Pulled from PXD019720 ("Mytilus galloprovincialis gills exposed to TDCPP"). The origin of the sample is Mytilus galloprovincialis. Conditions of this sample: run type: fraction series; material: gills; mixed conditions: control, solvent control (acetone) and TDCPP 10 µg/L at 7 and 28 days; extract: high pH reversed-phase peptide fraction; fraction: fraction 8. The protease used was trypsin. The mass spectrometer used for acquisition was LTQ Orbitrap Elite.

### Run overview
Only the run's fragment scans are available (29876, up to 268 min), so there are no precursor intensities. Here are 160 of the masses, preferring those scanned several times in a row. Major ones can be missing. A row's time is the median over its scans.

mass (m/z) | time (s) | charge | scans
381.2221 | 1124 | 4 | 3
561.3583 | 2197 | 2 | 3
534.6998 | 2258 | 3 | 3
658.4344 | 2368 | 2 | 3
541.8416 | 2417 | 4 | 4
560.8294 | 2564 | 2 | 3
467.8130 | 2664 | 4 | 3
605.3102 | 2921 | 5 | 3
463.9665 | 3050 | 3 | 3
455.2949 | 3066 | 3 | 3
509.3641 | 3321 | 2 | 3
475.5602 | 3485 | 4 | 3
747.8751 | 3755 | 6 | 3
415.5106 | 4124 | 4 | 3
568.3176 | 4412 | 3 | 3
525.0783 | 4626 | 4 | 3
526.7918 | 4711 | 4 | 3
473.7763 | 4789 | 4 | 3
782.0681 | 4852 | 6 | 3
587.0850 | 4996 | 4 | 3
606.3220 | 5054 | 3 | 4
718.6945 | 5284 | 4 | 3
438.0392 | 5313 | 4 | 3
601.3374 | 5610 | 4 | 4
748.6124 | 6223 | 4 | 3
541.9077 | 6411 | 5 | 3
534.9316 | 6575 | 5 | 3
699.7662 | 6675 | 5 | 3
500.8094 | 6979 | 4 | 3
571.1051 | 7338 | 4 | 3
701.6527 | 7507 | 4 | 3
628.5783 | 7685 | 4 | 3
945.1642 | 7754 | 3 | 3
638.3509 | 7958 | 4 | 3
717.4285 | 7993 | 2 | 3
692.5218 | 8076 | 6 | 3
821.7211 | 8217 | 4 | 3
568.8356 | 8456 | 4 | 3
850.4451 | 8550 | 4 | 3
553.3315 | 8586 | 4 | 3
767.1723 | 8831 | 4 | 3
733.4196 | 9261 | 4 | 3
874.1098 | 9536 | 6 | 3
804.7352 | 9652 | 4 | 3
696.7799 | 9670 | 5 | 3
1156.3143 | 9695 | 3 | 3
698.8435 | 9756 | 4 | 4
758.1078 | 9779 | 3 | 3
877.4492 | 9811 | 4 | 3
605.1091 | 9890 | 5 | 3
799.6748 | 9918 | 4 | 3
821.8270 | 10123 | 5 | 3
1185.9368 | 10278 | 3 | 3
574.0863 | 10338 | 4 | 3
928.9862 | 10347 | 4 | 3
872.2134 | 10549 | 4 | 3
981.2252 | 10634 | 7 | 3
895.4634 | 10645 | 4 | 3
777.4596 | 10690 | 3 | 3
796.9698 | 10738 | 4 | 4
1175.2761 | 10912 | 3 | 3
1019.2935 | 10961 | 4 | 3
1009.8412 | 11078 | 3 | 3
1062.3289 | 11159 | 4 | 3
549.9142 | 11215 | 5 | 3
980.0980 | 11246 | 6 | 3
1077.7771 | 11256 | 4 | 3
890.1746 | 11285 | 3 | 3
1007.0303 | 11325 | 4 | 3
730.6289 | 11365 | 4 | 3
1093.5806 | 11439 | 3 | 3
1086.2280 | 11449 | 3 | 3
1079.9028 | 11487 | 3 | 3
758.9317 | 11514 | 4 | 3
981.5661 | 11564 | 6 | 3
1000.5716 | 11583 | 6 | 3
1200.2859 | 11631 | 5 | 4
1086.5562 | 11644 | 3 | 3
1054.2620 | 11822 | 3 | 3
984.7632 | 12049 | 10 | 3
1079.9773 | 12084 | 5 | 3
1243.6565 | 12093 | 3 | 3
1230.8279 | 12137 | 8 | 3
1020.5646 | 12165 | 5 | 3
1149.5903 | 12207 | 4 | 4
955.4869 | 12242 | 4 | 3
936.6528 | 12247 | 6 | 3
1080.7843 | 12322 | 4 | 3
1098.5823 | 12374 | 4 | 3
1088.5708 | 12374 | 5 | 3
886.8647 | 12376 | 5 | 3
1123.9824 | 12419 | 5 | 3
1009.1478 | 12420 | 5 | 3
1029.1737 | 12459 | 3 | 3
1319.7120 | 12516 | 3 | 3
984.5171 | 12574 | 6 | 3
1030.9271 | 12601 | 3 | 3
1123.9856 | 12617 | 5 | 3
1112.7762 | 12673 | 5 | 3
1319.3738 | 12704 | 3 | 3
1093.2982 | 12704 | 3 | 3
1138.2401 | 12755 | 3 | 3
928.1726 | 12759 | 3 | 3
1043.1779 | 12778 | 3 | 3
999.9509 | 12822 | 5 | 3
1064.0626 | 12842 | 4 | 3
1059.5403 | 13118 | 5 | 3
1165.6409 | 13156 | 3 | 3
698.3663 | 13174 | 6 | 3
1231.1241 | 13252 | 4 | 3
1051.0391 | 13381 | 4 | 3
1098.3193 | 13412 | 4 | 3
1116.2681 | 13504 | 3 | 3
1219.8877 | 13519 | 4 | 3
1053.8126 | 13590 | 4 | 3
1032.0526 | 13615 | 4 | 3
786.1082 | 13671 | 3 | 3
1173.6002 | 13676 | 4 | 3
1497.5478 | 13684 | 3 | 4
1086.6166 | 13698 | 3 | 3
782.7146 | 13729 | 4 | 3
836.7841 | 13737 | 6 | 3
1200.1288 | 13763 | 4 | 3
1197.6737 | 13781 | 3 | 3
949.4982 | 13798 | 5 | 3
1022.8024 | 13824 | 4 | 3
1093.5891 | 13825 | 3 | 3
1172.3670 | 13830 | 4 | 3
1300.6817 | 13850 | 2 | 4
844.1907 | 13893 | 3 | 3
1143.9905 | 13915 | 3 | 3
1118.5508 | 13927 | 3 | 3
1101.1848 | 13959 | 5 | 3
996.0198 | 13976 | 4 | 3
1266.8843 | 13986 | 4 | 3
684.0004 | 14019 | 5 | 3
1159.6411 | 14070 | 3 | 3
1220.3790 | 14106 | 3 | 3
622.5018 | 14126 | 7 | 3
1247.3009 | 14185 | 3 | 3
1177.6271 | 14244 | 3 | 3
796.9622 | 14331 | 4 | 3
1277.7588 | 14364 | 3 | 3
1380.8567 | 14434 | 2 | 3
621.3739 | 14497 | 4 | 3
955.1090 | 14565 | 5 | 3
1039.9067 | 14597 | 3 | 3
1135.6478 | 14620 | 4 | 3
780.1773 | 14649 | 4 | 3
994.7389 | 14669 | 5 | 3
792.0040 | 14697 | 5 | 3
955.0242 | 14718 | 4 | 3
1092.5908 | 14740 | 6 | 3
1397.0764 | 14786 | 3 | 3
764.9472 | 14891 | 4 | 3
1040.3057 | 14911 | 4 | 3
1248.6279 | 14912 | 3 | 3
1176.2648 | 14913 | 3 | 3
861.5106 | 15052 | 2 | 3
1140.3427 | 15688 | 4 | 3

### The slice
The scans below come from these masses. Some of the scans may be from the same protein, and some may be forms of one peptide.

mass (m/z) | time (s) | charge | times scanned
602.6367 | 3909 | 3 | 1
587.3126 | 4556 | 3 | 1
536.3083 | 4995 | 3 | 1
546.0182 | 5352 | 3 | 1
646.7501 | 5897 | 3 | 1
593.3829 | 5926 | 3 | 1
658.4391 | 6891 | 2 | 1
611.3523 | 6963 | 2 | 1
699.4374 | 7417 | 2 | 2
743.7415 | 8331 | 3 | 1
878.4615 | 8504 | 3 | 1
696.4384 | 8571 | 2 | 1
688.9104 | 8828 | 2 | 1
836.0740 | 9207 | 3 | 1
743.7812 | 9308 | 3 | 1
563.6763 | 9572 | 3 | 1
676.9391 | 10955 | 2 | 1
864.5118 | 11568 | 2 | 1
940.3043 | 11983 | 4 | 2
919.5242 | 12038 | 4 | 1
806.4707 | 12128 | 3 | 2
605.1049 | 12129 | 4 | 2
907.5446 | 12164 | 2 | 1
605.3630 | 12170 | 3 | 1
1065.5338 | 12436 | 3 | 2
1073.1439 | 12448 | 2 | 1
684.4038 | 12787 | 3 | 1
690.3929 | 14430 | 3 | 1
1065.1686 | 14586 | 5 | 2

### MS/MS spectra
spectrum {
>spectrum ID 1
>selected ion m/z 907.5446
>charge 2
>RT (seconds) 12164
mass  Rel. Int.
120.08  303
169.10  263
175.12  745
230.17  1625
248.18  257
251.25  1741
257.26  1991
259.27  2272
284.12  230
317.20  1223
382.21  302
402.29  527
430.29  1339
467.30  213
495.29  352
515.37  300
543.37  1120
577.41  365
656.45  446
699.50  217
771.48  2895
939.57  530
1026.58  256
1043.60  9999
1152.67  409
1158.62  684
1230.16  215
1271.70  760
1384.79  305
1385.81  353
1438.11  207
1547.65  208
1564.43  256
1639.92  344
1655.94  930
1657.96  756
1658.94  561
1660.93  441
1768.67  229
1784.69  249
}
Peak annotations: {"y1": 175.12, "y9": 1043.60, "y10": 1158.62, "y11": 1271.70, "y12": 1384.79, "b1": 317.20, "b2": 430.29, "b3": 543.37, "b4": 656.45, "b5": 771.48, "b7": 939.57, "b9": 1152.67, "y9-NH3": 1026.58, "a2": 402.29, "a3": 515.37, "int. PA": 169.10, "int. DPA": 284.12, "int. PAVN": 382.21, "int. PAVNL": 495.29, "immonium F": 120.08, "cleaved tag": 230.17}
Interpretation: (tmt)-SLLLDPAVNLVFQR - 99%

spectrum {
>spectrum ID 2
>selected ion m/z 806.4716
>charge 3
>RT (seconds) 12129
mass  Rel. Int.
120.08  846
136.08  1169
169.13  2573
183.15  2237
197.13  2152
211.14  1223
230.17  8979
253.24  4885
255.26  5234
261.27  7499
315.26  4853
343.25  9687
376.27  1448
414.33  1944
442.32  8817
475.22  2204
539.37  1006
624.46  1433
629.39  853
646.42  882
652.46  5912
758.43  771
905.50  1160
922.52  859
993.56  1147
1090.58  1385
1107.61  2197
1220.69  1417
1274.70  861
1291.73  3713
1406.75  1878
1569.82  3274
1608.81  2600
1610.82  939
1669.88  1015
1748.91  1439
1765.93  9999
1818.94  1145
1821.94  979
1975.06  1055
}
Peak annotations: {"y1": 376.27, "y3": 646.42, "y5": 922.52, "y6": 993.56, "y7": 1107.61, "y8": 1220.69, "y9": 1291.73, "y10": 1406.75, "y11": 1569.82, "y13": 1765.93, "b1": 343.25, "b2": 442.32, "b3": 539.37, "b4": 652.46, "y3-NH3": 629.39, "y4-NH3": 758.43, "y5-NH3": 905.50, "y7-NH3": 1090.58, "y9-NH3": 1274.70, "y13-NH3": 1748.91, "a1": 315.26, "a2": 414.33, "a4": 624.46, "int. VP-CO": 169.13, "int. PI-CO": 183.15, "int. VP": 197.13, "int. PI": 211.14, "int. PVYD": 475.22, "immonium F": 120.08, "immonium Y": 136.08, "cleaved tag": 230.17}
Interpretation: (tmt)-LVPIPVYDALNAFENRK(tmt) - 99%

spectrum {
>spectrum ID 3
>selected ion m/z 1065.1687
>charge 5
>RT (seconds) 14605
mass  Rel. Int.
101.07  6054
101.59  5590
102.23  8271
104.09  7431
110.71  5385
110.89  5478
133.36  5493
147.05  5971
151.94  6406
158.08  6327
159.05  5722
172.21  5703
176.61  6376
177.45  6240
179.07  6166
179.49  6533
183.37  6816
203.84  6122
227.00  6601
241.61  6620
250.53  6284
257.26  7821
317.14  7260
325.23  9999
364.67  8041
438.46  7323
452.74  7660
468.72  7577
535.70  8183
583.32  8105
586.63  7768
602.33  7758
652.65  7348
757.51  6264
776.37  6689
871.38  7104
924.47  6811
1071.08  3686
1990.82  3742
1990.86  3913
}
Peak annotations: no assignments
Interpretation: not identified

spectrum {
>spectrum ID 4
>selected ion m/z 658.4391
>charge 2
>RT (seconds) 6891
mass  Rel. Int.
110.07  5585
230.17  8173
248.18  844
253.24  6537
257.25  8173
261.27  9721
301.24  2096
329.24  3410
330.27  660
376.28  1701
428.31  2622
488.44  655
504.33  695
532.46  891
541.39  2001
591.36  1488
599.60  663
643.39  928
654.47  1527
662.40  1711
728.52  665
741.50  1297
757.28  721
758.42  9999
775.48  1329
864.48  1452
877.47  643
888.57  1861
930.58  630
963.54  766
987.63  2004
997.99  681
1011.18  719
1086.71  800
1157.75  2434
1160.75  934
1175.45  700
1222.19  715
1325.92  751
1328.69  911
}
Peak annotations: {"y1": 376.28, "y2": 504.33, "y4": 662.40, "y5": 775.48, "y6": 888.57, "y7": 987.63, "b1": 329.24, "b2": 428.31, "b3": 541.39, "b4": 654.47, "b5": 741.50, "a1": 301.24, "cleaved tag": 230.17}
Interpretation: (tmt)-VVILSAQK(tmt) - 99%

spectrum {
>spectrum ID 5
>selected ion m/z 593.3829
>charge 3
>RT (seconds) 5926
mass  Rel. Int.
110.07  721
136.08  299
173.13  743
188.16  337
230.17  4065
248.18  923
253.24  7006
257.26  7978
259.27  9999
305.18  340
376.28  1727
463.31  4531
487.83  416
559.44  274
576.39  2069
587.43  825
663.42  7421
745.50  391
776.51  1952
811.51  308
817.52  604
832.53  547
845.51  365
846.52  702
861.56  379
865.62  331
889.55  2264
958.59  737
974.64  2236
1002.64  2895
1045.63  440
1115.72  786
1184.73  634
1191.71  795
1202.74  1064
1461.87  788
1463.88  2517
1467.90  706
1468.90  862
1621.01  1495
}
Peak annotations: {"y1": 376.28, "y2": 463.31, "y3": 576.39, "y4": 663.42, "y5": 776.51, "y10": 1191.71, "b1": 587.43, "b3": 745.50, "b4": 832.53, "b5": 889.55, "b6": 1002.64, "b7": 1115.72, "b8": 1202.74, "b8-H2O": 1184.73, "a1": 559.44, "a5": 861.56, "a6": 974.64, "cleaved tag": 230.17}
Interpretation: (tmt)-K(tmt)ASSGLISISK(tmt) - 99%

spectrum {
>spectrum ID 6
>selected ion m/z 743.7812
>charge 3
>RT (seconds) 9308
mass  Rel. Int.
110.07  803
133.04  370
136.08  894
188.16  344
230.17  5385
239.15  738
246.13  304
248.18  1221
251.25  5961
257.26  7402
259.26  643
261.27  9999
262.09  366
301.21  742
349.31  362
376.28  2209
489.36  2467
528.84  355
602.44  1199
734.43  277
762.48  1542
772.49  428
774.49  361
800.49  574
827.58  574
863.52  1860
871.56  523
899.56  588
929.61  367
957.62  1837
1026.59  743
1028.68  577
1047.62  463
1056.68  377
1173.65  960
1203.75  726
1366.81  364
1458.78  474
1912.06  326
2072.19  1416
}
Peak annotations: {"y1": 376.28, "y2": 489.36, "y3": 602.44, "y4": 762.48, "y5": 863.52, "y6": 1026.59, "y7": 1173.65, "y10": 1458.78, "b1": 301.21, "b5": 957.62, "b6": 1056.68, "b6(2+)": 528.84, "b7": 1203.75, "b8": 1366.81, "b9(2+)": 734.43, "a5": 929.61, "a6": 1028.68, "immonium C(cam)": 133.04, "immonium Y": 136.08, "cleaved tag": 230.17}
Interpretation: (tmt)-ALK(tmt)GEVFYTC(cam)LLK(tmt) - 99%

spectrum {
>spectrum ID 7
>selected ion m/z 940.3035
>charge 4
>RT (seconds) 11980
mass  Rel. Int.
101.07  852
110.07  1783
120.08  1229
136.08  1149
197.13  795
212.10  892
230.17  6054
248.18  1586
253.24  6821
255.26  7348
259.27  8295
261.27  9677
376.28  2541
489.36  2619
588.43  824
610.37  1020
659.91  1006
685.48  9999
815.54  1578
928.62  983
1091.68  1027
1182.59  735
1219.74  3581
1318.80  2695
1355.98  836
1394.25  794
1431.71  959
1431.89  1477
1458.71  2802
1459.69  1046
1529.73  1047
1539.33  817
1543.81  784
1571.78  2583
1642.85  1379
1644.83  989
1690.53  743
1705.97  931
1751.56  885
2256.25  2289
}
Peak annotations: {"y1": 376.28, "y2": 489.36, "y3": 588.43, "y4": 685.48, "y15": 2256.25, "b3": 815.54, "b4": 928.62, "b5": 1091.68, "b6": 1219.74, "b6(2+)": 610.37, "b7": 1318.80, "b7(2+)": 659.91, "b8": 1431.89, "immonium Q": 101.07, "immonium F": 120.08, "immonium Y": 136.08, "cleaved tag": 230.17}
Interpretation: (tmt)-K(tmt)LDLYQVLAPNAYSYK(tmt)EEFIPVIK(tmt) - 90%

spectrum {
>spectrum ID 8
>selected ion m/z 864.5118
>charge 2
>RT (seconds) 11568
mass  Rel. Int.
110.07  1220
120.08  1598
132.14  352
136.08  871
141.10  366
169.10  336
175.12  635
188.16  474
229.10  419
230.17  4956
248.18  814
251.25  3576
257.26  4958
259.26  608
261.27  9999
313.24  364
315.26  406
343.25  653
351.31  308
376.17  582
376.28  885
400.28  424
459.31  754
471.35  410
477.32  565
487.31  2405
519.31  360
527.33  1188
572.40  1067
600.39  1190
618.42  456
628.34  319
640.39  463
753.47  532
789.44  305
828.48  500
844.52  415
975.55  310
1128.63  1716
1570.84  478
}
Peak annotations: {"y1": 376.28, "y2": 477.32, "y3": 640.39, "y4": 753.47, "y7": 1128.63, "b1": 343.25, "b2": 400.28, "b3": 487.31, "b4": 600.39, "b6": 828.48, "b7": 975.55, "a1": 315.26, "a3": 459.31, "a4": 572.40, "int. PMF": 376.17, "immonium F": 120.08, "immonium Y": 136.08, "cleaved tag": 230.17}
Interpretation: (tmt)-IGSIPMFLYTK(tmt) - 99%

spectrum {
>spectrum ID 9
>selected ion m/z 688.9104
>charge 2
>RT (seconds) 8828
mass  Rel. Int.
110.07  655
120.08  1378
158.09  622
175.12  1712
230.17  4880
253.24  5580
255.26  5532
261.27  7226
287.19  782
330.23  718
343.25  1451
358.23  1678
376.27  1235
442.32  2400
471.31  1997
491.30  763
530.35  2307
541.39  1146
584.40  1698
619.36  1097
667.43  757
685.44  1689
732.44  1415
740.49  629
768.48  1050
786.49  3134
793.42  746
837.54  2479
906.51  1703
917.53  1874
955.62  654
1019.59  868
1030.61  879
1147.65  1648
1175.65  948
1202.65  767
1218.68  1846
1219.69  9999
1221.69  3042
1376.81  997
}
Peak annotations: {"y1": 175.12, "y7": 793.42, "y8": 906.51, "y9": 1019.59, "b1": 287.19, "b2": 358.23, "b3": 471.31, "b4": 584.40, "b5": 685.44, "b6": 786.49, "b7": 917.53, "b8": 1030.61, "y1-NH3": 158.09, "b5-H2O": 667.43, "b6-H2O": 768.48, "a2": 330.23, "parent": 1376.81, "cleaved tag": 230.17}
Interpretation: (tmt)-GAILTTMLATR - 99%
Probable second peptide in the scan: (tmt)-IVVPPLPGK(tmt) (2+), giving y1 376.27, b2 442.32, y3 530.35, b3 541.39, y5 740.49, y6 837.54

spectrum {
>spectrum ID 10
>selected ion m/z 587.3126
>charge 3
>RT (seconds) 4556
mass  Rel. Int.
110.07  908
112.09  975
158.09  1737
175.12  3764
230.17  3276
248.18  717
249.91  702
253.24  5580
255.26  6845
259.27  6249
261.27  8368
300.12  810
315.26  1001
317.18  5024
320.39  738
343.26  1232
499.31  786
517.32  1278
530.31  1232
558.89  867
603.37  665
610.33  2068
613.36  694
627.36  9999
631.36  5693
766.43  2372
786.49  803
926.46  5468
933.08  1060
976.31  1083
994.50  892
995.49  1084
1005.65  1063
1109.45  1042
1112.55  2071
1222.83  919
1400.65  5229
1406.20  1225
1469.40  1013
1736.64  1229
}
Peak annotations: {"y1": 175.12, "y4": 530.31, "y5": 627.36, "b1": 343.26, "b3": 517.32, "b4": 631.36, "y1-NH3": 158.09, "y5-NH3": 610.33, "y6-NH3": 766.43, "y7-NH3": 926.46, "y8-NH3": 1112.55, "y11-NH3": 1400.65, "b3-H2O": 499.31, "b4-H2O": 613.36, "a1": 315.26, "a4": 603.37, "immonium R-NH3": 112.09, "cleaved tag": 230.17}
Interpretation: (tmt)-ISSNWC(cam)RPQQVR - 99%

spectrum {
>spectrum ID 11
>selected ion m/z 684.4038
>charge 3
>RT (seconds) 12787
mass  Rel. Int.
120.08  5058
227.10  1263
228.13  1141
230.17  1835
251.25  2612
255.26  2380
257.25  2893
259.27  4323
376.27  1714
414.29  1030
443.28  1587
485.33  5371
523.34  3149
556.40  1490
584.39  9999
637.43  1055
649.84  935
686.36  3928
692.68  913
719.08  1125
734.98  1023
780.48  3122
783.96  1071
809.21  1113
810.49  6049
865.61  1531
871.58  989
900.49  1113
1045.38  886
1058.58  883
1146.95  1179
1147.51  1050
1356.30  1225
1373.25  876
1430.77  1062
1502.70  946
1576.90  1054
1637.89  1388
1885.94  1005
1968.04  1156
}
Peak annotations: {"y1": 376.27, "y2": 523.34, "y5": 780.48, "y13": 1637.89, "b2": 414.29, "b3": 485.33, "b4": 584.39, "b6": 810.49, "a4": 556.40, "int. PE": 227.10, "int. NL": 228.13, "immonium F": 120.08, "cleaved tag": 230.17}
Interpretation: (tmt)-LAAVPEFSNLGSLFK(tmt) - 99%

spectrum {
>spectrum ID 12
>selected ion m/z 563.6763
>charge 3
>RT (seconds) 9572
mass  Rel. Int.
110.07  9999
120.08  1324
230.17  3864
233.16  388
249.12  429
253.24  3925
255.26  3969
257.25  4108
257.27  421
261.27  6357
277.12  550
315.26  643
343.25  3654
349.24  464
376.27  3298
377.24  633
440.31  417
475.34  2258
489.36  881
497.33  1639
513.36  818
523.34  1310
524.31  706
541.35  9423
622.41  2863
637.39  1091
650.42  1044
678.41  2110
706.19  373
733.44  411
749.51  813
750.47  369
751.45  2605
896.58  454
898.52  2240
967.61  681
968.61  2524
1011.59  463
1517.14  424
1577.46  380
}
Peak annotations: {"y1": 376.27, "y2": 475.34, "y3": 622.41, "y4": 751.45, "y5": 898.52, "b1": 343.25, "b2": 440.31, "b3": 541.35, "b4": 678.41, "y4-H2O": 733.44, "b3-H2O": 523.34, "a1": 315.26, "a3": 513.36, "a4": 650.42, "int. FE-CO": 249.12, "int. FE": 277.12, "immonium H": 110.07, "immonium F": 120.08, "cleaved tag": 230.17}
Interpretation: (tmt)-IPTHLFEFVK(tmt) - 99%

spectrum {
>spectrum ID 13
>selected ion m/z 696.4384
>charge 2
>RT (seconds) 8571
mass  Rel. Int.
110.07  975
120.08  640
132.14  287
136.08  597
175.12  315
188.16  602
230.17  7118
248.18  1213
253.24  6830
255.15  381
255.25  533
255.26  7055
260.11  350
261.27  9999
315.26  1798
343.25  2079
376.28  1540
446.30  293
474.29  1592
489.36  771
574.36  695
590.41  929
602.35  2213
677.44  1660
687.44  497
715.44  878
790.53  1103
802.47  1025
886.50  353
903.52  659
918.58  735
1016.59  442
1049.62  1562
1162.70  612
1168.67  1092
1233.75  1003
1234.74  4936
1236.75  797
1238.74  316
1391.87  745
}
Peak annotations: {"y1": 376.28, "y2": 489.36, "y3": 590.41, "y4": 677.44, "y5": 790.53, "y6": 918.58, "y7": 1049.62, "b1": 343.25, "b2": 474.29, "b3": 602.35, "b4": 715.44, "b5": 802.47, "b6": 903.52, "b7": 1016.59, "a1": 315.26, "a2": 446.30, "a3": 574.36, "a4": 687.44, "parent": 1391.87, "cleaved tag": 230.17}
Interpretation: (tmt)-LMQLSTLK(tmt) - 99%

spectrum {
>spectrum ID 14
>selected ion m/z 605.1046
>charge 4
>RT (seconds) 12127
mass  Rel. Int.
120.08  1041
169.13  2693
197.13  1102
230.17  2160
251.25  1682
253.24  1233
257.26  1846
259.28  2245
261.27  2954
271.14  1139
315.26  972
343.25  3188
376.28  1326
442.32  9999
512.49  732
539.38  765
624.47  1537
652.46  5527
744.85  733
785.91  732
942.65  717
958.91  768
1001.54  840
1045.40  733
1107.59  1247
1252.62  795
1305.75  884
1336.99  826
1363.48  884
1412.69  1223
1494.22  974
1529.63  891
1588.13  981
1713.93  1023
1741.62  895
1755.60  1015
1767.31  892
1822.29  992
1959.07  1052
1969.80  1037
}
Same neutral mass as scan 2, at another charge and at about the same time. Recurring here: that scan's b1, b2, b3, b4 and y1.
Peak annotations: {"y1": 376.28, "b1": 343.25, "b2": 442.32, "b3": 539.38, "b4": 652.46, "y15-NH3": 1959.07, "a1": 315.26, "a4": 624.47, "int. VP-CO": 169.13, "int. VP": 197.13, "immonium F": 120.08, "cleaved tag": 230.17}
Interpretation: (tmt)-LVPIPVYDALNAFENRK(tmt) - 90%

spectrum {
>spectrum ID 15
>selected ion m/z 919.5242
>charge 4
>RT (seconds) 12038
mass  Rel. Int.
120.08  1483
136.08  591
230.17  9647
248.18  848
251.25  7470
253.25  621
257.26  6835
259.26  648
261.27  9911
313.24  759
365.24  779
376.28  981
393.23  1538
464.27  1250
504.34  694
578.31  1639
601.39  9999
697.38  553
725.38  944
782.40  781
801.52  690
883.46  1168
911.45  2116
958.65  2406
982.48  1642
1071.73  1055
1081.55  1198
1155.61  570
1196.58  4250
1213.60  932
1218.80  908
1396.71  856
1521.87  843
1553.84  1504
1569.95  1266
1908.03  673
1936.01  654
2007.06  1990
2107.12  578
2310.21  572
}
Peak annotations: {"y1": 376.28, "y3": 504.34, "y4": 601.39, "y5": 958.65, "y6": 1071.73, "y7": 1218.80, "y10": 1569.95, "b1": 393.23, "b2": 464.27, "b3": 578.31, "b4": 725.38, "b5": 782.40, "b6": 911.45, "b7": 982.48, "b8": 1081.55, "b9": 1196.58, "b10": 1553.84, "b12(2+)": 883.46, "b14": 1936.01, "b15": 2007.06, "b18": 2310.21, "b18(2+)": 1155.61, "a1": 365.24, "a4": 697.38, "a14": 1908.03, "immonium F": 120.08, "immonium Y": 136.08, "cleaved tag": 230.17}
Interpretation: (tmt)-YANFGEAVDK(tmt)PDGLAVFGFFIK(tmt)PGAK(tmt) - 99%

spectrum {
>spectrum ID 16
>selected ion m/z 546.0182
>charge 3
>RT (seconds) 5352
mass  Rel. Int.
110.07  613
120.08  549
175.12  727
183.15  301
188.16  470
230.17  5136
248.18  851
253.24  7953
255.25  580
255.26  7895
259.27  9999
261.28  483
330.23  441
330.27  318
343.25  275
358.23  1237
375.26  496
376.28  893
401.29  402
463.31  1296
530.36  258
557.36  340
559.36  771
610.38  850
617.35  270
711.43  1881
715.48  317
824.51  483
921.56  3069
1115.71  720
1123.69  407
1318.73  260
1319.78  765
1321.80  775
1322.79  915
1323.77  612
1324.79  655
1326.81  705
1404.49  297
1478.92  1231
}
Peak annotations: {"y1": 376.28, "y2": 463.31, "y3": 610.38, "y4": 711.43, "y5": 824.51, "y6": 921.56, "b1": 358.23, "b2": 715.48, "a1": 330.23, "immonium F": 120.08, "cleaved tag": 230.17}
Interpretation: (tmt)-QK(tmt)PITFSK(tmt) - 99%

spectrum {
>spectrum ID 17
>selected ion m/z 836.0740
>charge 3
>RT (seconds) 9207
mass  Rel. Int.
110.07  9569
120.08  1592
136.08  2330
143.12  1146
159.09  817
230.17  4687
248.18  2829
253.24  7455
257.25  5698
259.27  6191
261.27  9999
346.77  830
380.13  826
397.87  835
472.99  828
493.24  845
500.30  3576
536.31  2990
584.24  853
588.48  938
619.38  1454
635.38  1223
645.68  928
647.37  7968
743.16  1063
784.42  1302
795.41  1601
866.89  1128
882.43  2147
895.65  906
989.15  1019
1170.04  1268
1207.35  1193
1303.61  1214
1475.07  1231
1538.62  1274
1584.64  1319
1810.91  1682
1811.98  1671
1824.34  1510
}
Peak annotations: {"y2": 536.31, "y3": 635.38, "y4": 795.41, "y5": 882.43, "b3": 500.30, "b4": 647.37, "b5": 784.42, "y8-NH3": 1303.61, "a4": 619.38, "immonium H": 110.07, "immonium F": 120.08, "immonium Y": 136.08, "cleaved tag": 230.17}
Interpretation: (tmt)-QAAFHAMAEFYQSC(cam)VC(cam)K(tmt) - 90%

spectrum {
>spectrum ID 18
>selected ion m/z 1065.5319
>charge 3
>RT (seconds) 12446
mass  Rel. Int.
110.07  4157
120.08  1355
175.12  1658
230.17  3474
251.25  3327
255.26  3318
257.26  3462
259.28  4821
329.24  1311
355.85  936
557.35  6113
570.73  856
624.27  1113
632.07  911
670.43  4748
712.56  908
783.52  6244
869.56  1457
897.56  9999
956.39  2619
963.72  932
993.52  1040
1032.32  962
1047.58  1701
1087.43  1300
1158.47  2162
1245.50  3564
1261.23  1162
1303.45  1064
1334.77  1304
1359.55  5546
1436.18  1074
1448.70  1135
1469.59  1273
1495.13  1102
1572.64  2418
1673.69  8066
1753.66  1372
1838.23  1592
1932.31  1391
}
Peak annotations: {"y1": 175.12, "y6": 624.27, "y9": 956.39, "y10": 1087.43, "y11": 1158.47, "y12": 1245.50, "y13": 1359.55, "y15": 1572.64, "y16": 1673.69, "b1": 329.24, "b3": 557.35, "b4": 670.43, "b5": 783.52, "b6": 897.56, "y11-H2O(2+)": 570.73, "a6": 869.56, "immonium H": 110.07, "cleaved tag": 230.17}
Interpretation: (tmt)-VLDLLNHSLSSITNVNSAMSNMSSSGMR - 99%

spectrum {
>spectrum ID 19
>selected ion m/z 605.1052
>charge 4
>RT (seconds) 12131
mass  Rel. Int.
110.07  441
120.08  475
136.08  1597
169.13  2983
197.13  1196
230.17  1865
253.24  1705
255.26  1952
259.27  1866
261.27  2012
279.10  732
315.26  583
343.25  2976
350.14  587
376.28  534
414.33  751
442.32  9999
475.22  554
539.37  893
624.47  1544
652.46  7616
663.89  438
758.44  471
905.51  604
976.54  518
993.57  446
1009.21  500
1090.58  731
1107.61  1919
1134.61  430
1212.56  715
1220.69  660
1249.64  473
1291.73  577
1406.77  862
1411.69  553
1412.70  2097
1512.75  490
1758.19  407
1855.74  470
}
Same neutral mass as scan 2, at another charge and at about the same time. Shared peaks include scan 2's b3, b4, y1, y6, y7, y8, y9 and y10.
Peak annotations: {"y1": 376.28, "y6": 993.57, "y7": 1107.61, "y8": 1220.69, "y9": 1291.73, "y10": 1406.77, "b1": 343.25, "b2": 442.32, "b3": 539.37, "b4": 652.46, "y4-NH3": 758.44, "y5-NH3": 905.51, "y6-NH3": 976.54, "y7-NH3": 1090.58, "a1": 315.26, "a2": 414.33, "a4": 624.47, "int. VP-CO": 169.13, "int. VP": 197.13, "int. YD": 279.10, "int. YDA": 350.14, "int. PVYD": 475.22, "immonium F": 120.08, "immonium Y": 136.08, "cleaved tag": 230.17}
Interpretation: (tmt)-LVPIPVYDALNAFENRK(tmt) - 99%

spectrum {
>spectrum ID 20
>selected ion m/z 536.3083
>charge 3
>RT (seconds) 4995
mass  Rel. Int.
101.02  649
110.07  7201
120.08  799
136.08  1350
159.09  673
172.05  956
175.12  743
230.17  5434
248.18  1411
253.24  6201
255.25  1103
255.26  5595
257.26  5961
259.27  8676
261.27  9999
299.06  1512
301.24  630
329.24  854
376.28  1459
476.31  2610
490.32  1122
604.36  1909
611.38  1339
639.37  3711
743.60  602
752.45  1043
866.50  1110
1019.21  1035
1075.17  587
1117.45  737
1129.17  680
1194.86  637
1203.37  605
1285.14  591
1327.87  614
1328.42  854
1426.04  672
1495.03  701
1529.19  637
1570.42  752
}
Peak annotations: {"y1": 376.28, "y2": 490.32, "y3": 604.36, "b1": 329.24, "b2": 476.31, "b3": 639.37, "b4": 752.45, "b5": 866.50, "a1": 301.24, "a3": 611.38, "immonium H": 110.07, "immonium F": 120.08, "immonium Y": 136.08, "cleaved tag": 230.17}
Interpretation: (tmt)-VFYINHNNK(tmt) - 99%

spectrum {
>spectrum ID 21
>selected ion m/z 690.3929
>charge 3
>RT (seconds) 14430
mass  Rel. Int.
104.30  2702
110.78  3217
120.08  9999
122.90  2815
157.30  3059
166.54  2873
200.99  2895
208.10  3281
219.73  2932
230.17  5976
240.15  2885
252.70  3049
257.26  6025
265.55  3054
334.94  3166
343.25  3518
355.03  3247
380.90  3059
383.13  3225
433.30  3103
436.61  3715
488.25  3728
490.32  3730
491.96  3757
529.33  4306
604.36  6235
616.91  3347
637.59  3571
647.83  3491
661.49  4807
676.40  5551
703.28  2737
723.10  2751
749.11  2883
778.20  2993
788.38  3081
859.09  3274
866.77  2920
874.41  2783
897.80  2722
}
Peak annotations: {"y2": 433.30, "y4": 604.36, "b1": 343.25, "b2": 529.33, "b3": 676.40, "immonium F": 120.08, "cleaved tag": 230.17}
Interpretation: (tmt)-IWFPVFVAFEGNGK(tmt) - 45%

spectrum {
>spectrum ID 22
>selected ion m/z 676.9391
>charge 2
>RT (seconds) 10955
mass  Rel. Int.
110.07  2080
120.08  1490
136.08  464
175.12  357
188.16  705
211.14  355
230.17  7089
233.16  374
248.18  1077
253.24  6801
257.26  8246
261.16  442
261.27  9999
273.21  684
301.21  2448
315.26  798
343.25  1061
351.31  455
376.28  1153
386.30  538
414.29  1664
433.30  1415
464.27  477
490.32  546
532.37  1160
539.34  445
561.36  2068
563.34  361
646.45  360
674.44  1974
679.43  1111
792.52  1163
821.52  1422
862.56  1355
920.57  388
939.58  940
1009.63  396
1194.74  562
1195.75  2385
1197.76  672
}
Peak annotations: {"y1": 376.28, "y2": 433.30, "y3": 532.37, "y4": 679.43, "y5": 792.52, "y6": 939.58, "b1": 301.21, "b2": 414.29, "b3": 561.36, "b4": 674.44, "b5": 821.52, "b6": 920.57, "a1": 273.21, "a2": 386.30, "a4": 646.45, "immonium F": 120.08, "cleaved tag": 230.17}
Interpretation: (tmt)-AIFLFVGK(tmt) - 99%

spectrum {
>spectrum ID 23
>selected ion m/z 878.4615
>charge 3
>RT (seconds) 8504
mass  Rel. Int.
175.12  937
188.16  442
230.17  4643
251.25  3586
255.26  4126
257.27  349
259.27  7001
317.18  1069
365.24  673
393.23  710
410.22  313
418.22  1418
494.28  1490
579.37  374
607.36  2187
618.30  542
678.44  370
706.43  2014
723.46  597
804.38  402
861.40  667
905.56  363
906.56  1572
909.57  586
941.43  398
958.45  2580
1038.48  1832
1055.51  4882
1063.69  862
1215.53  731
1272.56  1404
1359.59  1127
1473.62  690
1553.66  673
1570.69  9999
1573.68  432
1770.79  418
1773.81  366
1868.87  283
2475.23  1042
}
Peak annotations: {"y1": 175.12, "y3": 418.22, "y5": 618.30, "y6": 804.38, "y7": 861.40, "y8": 958.45, "y9": 1055.51, "y10": 1215.53, "y11": 1272.56, "y12": 1359.59, "y13": 1473.62, "y14": 1570.69, "b1": 393.23, "b2": 494.28, "b3": 607.36, "b4": 706.43, "b5": 1063.69, "y8-NH3": 941.43, "y9-NH3": 1038.48, "y14-NH3": 1553.66, "a1": 365.24, "a3": 579.37, "a4": 678.44, "cleaved tag": 230.17}
Interpretation: (tmt)-YTLVK(tmt)PNSGC(cam)PPGWAEGWR - 99%

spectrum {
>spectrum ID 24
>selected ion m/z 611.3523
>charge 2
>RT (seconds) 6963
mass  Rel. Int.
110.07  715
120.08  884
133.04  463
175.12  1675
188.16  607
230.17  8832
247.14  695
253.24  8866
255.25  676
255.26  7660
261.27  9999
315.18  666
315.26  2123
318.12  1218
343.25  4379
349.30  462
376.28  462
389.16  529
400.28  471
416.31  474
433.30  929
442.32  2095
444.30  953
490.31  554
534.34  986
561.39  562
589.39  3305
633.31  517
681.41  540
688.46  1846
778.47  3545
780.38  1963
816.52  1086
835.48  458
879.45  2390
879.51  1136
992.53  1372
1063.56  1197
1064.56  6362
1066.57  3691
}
Peak annotations: {"y1": 175.12, "y5": 633.31, "y6": 780.38, "y7": 879.45, "b1": 343.25, "b2": 442.32, "b3": 589.39, "b4": 688.46, "b5": 816.52, "y2-NH3": 318.12, "y3-NH3": 389.16, "a1": 315.26, "a3": 561.39, "immonium F": 120.08, "immonium C(cam)": 133.04, "cleaved tag": 230.17}
Interpretation: (tmt)-LVFVQAC(cam)R - 99%
Probable second peptide in the scan: (tmt)-LTPFTGK(tmt) (2+), giving y1 376.28, y2 433.30, b2 444.30, y3 534.34, y4 681.41, y5 778.47, y6 879.51

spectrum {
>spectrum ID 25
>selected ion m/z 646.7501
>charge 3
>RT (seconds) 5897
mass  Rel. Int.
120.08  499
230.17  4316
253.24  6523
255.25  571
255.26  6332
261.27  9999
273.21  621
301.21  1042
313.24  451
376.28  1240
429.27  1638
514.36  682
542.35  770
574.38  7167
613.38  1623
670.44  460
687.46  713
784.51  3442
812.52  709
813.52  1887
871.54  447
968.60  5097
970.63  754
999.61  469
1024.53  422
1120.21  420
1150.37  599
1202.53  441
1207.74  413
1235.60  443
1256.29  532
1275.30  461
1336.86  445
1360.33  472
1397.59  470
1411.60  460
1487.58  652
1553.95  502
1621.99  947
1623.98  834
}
Peak annotations: {"y1": 376.28, "y3": 574.38, "y4": 687.46, "y5": 784.51, "y6": 871.54, "y7": 968.60, "b1": 301.21, "b2": 429.27, "b3": 542.35, "b4": 613.38, "a1": 273.21, "a3": 514.36, "int. QIAK(tmt)": 670.44, "cleaved tag": 230.17}
Interpretation: (tmt)-AQIAK(tmt)PSPLPTK(tmt) - 99%

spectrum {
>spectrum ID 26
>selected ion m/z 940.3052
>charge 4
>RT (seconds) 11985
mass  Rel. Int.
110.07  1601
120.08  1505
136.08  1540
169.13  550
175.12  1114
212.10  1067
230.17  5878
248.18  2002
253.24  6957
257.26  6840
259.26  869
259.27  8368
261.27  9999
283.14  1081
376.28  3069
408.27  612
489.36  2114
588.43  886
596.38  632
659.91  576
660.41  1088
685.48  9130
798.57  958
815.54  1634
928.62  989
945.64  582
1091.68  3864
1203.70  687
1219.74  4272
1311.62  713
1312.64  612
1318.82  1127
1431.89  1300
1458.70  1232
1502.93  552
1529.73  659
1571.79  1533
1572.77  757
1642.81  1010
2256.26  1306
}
Same precursor as scan 7 and at about the same time. The peaks in common include scan 7's b7, b7(2+), b8, y1, y2, y3, y4 and y15.
Peak annotations: {"y1": 376.28, "y2": 489.36, "y3": 588.43, "y4": 685.48, "y5": 798.57, "y6": 945.64, "y15": 2256.26, "b3": 815.54, "b3(2+)": 408.27, "b4": 928.62, "b5": 1091.68, "b6": 1219.74, "b7": 1318.82, "b7(2+)": 659.91, "b8": 1431.89, "b9": 1502.93, "int. PN": 212.10, "int. APN": 283.14, "immonium F": 120.08, "immonium Y": 136.08, "cleaved tag": 230.17}
Interpretation: (tmt)-K(tmt)LDLYQVLAPNAYSYK(tmt)EEFIPVIK(tmt) - 99%

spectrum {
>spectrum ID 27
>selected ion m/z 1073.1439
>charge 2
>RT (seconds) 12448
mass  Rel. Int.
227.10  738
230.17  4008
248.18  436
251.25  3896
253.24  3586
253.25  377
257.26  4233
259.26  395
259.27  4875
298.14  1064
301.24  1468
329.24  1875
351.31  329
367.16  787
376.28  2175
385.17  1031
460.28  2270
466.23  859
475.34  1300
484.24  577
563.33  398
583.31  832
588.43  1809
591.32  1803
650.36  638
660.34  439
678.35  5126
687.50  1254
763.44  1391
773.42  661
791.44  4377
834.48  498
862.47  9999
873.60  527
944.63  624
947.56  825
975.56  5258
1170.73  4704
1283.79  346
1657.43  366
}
Peak annotations: {"y1": 376.28, "y2": 475.34, "y3": 588.43, "y4": 687.50, "y6": 873.60, "y7": 944.63, "y9": 1170.73, "b1": 329.24, "b2": 460.28, "b3": 591.32, "b4": 678.35, "b5": 791.44, "b6": 862.47, "b7": 975.56, "b4-H2O": 660.34, "b5-H2O": 773.42, "a1": 301.24, "a3": 563.33, "a4": 650.36, "a5": 763.44, "a6": 834.48, "a7": 947.56, "int. PE": 227.10, "int. PEA": 298.14, "int. PEAS": 385.17, "int. PEASV": 484.24, "int. PEASVV": 583.31, "cleaved tag": 230.17}
Interpretation: (tmt)-VMMSIAIPEASVVLVK(tmt) - 99%

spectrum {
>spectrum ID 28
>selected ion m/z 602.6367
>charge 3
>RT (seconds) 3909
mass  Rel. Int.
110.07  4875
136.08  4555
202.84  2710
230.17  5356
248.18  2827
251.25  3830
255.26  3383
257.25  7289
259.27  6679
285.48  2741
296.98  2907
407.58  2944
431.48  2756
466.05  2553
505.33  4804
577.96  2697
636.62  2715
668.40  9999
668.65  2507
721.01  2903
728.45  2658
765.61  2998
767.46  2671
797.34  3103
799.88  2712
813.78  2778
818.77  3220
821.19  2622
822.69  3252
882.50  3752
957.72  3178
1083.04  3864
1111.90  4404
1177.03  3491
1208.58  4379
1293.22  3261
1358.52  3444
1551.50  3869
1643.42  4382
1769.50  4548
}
Peak annotations: {"y7": 797.34, "b2": 505.33, "b3": 668.40, "b4": 767.46, "immonium Y": 136.08, "cleaved tag": 230.17}
Interpretation: K(tmt)FYVNQNYGGC(cam)AR - 75%

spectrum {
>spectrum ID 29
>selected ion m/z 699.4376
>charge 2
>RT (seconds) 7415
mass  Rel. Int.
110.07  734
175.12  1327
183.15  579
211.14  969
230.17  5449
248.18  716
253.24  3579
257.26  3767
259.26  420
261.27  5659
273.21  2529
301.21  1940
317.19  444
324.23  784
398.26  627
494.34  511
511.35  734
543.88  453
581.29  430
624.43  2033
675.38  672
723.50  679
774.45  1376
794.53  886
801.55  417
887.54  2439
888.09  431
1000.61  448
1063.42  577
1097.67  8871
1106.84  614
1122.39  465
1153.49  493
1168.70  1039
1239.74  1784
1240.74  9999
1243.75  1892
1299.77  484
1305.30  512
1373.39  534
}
Peak annotations: {"y1": 175.12, "y3": 317.19, "y7": 675.38, "y8": 774.45, "y9": 887.54, "y10": 1000.61, "y11": 1097.67, "b1": 301.21, "b2": 398.26, "b3": 511.35, "b4": 624.43, "b5": 723.50, "b6": 794.53, "a1": 273.21, "int. PIL": 324.23, "int. PILVA": 494.34, "cleaved tag": 230.17}
Interpretation: (tmt)-APILVATSVAAR - 99%

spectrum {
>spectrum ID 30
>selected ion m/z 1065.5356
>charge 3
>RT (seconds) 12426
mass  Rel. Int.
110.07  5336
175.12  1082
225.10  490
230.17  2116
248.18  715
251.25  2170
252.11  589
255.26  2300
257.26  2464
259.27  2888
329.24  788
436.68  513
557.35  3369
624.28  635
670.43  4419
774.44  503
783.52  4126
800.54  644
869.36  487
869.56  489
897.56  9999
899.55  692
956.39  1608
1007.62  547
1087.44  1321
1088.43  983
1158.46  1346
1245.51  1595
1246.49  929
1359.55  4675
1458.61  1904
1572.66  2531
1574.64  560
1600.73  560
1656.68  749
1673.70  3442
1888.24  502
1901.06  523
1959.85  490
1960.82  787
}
Same precursor as scan 18 and at about the same time. Recurring here: scan 18's y6, y9, y10, y11, y12, y13, y15 and y16.
Peak annotations: {"y1": 175.12, "y6": 624.28, "y8": 869.36, "y9": 956.39, "y10": 1087.44, "y11": 1158.46, "y12": 1245.51, "y13": 1359.55, "y14": 1458.61, "y15": 1572.66, "y16": 1673.70, "b1": 329.24, "b3": 557.35, "b4": 670.43, "b5": 783.52, "b6": 897.56, "y16-NH3": 1656.68, "a6": 869.56, "int. HS": 225.10, "int. NH": 252.11, "immonium H": 110.07, "cleaved tag": 230.17}
Interpretation: (tmt)-VLDLLNHSLSSITNVNSAMSNMSSSGMR - 99%

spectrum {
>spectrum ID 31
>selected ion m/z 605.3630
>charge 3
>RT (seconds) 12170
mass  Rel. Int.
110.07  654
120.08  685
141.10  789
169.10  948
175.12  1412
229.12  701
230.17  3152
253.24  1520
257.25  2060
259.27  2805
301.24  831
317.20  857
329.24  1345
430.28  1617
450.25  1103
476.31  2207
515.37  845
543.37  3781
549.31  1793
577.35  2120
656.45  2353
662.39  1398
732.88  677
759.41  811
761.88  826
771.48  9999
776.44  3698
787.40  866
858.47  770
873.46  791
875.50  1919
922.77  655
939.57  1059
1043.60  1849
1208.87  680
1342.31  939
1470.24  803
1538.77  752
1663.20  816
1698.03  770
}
Same neutral mass as scan 1, in a different charge state and at about the same time. Shared peaks include scan 1's b1, b2, b3, b4, b5, b7, y1 and y9.
Peak annotations: {"y1": 175.12, "y3": 450.25, "y4": 549.31, "y5": 662.39, "y6": 776.44, "y7": 875.50, "y9": 1043.60, "b1": 317.20, "b2": 430.28, "b3": 543.37, "b4": 656.45, "b5": 771.48, "b7": 939.57, "y6-NH3": 759.41, "a3": 515.37, "int. PA-CO": 141.10, "int. PA": 169.10, "int. LD": 229.12, "immonium F": 120.08, "cleaved tag": 230.17}
Interpretation: (tmt)-SLLLDPAVNLVFQR - 99%

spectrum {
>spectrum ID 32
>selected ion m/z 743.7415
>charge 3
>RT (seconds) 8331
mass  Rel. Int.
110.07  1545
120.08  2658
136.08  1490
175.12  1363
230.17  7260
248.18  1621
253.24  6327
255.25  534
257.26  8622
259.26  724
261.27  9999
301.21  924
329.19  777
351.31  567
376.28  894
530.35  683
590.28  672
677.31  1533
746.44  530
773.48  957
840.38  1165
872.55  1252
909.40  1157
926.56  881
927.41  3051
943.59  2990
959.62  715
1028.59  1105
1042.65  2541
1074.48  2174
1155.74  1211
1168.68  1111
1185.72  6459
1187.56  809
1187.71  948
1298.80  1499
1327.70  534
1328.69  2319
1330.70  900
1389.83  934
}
Peak annotations: {"y1": 175.12, "y3": 329.19, "y5": 773.48, "y6": 872.55, "y7": 943.59, "y8": 1042.65, "y9": 1155.74, "b1": 301.21, "b3": 590.28, "b4": 677.31, "b5": 840.38, "b6": 927.41, "b7": 1074.48, "b8": 1187.56, "y7-NH3": 926.56, "b6-H2O": 909.40, "immonium F": 120.08, "immonium Y": 136.08, "cleaved tag": 230.17}
Interpretation: (tmt)-AC(cam)ESYSFLVAVSK(tmt)PGR - 99%

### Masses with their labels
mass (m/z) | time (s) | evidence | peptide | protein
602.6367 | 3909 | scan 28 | K(tmt)FYVNQNYGGC(cam)AR (uncertain) | Uncharacterized protein (A0A8B6FSK2), if the peptide is right
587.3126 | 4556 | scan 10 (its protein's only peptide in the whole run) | (tmt)-ISSNWC(cam)RPQQVR | Ubiquinol-cytochrome c reductase iron-sulfur subunit (A0A8B6CGQ6) (rests on one peptide)
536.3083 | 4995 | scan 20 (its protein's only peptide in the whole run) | (tmt)-VFYINHNNK(tmt) | E3 ubiquitin-protein ligase (A0A8B6CWC4) (rests on one peptide)
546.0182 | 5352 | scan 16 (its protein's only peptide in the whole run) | (tmt)-QK(tmt)PITFSK(tmt) | Protein phosphatase 1 regulatory subunit 32 (A0A8B6DUH0) (rests on one peptide)
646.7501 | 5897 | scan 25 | (tmt)-AQIAK(tmt)PSPLPTK(tmt) | Programmed cell death 6-interacting protein (A0A8B6D9E3)
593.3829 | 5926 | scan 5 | (tmt)-K(tmt)ASSGLISISK(tmt) | Lupus La protein (A0A8B6G660)
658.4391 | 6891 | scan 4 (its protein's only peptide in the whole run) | (tmt)-VVILSAQK(tmt) | La-related protein 6 (A0A8B6E1W3) (rests on one peptide)
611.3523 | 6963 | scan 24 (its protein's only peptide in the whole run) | (tmt)-LVFVQAC(cam)R | Uncharacterized protein (A0A8B6FAK8) (rests on one peptide)
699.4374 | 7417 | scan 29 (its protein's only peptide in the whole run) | (tmt)-APILVATSVAAR | RNA helicase (A0A8B6CE51) (rests on one peptide)
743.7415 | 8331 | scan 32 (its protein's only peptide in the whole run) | (tmt)-AC(cam)ESYSFLVAVSK(tmt)PGR | Phosphoinositide phospholipase C (A0A8B6GJX6) (rests on one peptide)
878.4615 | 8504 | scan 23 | (tmt)-YTLVK(tmt)PNSGC(cam)PPGWAEGWR | Apextrin C-terminal domain-containing protein (A0A8B6EPD9)
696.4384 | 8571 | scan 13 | (tmt)-LMQLSTLK(tmt) | Programmed cell death 6-interacting protein (A0A8B6D9E3)
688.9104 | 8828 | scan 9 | (tmt)-GAILTTMLATR | calcium/calmodulin-dependent protein kinase (A0A8B6CT41)
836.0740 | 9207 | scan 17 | (tmt)-QAAFHAMAEFYQSC(cam)VC(cam)K(tmt) | Programmed cell death 6-interacting protein (A0A8B6D9E3)
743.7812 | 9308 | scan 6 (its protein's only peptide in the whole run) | (tmt)-ALK(tmt)GEVFYTC(cam)LLK(tmt) | Death domain-containing protein (A0A8B6G482) (rests on one peptide)
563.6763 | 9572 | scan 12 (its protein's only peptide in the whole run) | (tmt)-IPTHLFEFVK(tmt) | 60 kDa SS-A/Ro ribonucleoprotein (A0A8B6BMA9) (rests on one peptide)
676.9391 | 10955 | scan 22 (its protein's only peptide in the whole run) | (tmt)-AIFLFVGK(tmt) | GABA(A) receptor-associated protein (A0A8B6HM30) (rests on one peptide)
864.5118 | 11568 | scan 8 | (tmt)-IGSIPMFLYTK(tmt) | Uncharacterized protein (A0A8B6FSK2)
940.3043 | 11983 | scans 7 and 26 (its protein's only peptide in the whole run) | (tmt)-K(tmt)LDLYQVLAPNAYSYK(tmt)EEFIPVIK(tmt) | VWFA domain-containing protein (A0A8B6BS30) (rests on one peptide)
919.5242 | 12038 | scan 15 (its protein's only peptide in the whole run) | (tmt)-YANFGEAVDK(tmt)PDGLAVFGFFIK(tmt)PGAK(tmt) | CAII (rests on one peptide)
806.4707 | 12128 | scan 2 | (tmt)-LVPIPVYDALNAFENRK(tmt) | Programmed cell death 6-interacting protein (A0A8B6D9E3)
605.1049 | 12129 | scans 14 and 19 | (tmt)-LVPIPVYDALNAFENRK(tmt) | Programmed cell death 6-interacting protein (A0A8B6D9E3)
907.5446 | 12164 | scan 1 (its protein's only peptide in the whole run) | (tmt)-SLLLDPAVNLVFQR | Pre-mRNA-splicing regulator WTAP (A0A8B6BUD6) (rests on one peptide)
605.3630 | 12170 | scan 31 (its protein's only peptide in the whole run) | (tmt)-SLLLDPAVNLVFQR | Pre-mRNA-splicing regulator WTAP (A0A8B6BUD6) (rests on one peptide)
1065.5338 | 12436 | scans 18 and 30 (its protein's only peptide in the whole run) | (tmt)-VLDLLNHSLSSITNVNSAMSNMSSSGMR | Uncharacterized protein (A0A8B6CXQ1) (rests on one peptide)
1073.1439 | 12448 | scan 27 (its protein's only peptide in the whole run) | (tmt)-VMMSIAIPEASVVLVK(tmt) | KY-like immunoglobulin-like domain-containing protein (A0A8B6E6F7) (rests on one peptide)
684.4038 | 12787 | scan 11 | (tmt)-LAAVPEFSNLGSLFK(tmt) | Coatomer subunit gamma (A0A8B6BSR2)
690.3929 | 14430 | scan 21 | (tmt)-IWFPVFVAFEGNGK(tmt) (only a guess) | Uncharacterized protein (A0A8B6FSK2), if the peptide is right
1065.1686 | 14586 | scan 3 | no label | -

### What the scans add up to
- Scans 2, 13, 14, 17, 19 and 25: 4 peptides of Programmed cell death 6-interacting protein (MGAL_10B068196, A0A8B6D9E3). These scans cover residues 228-235, 250-266, 336-347 and 360-376 of its 883 residues.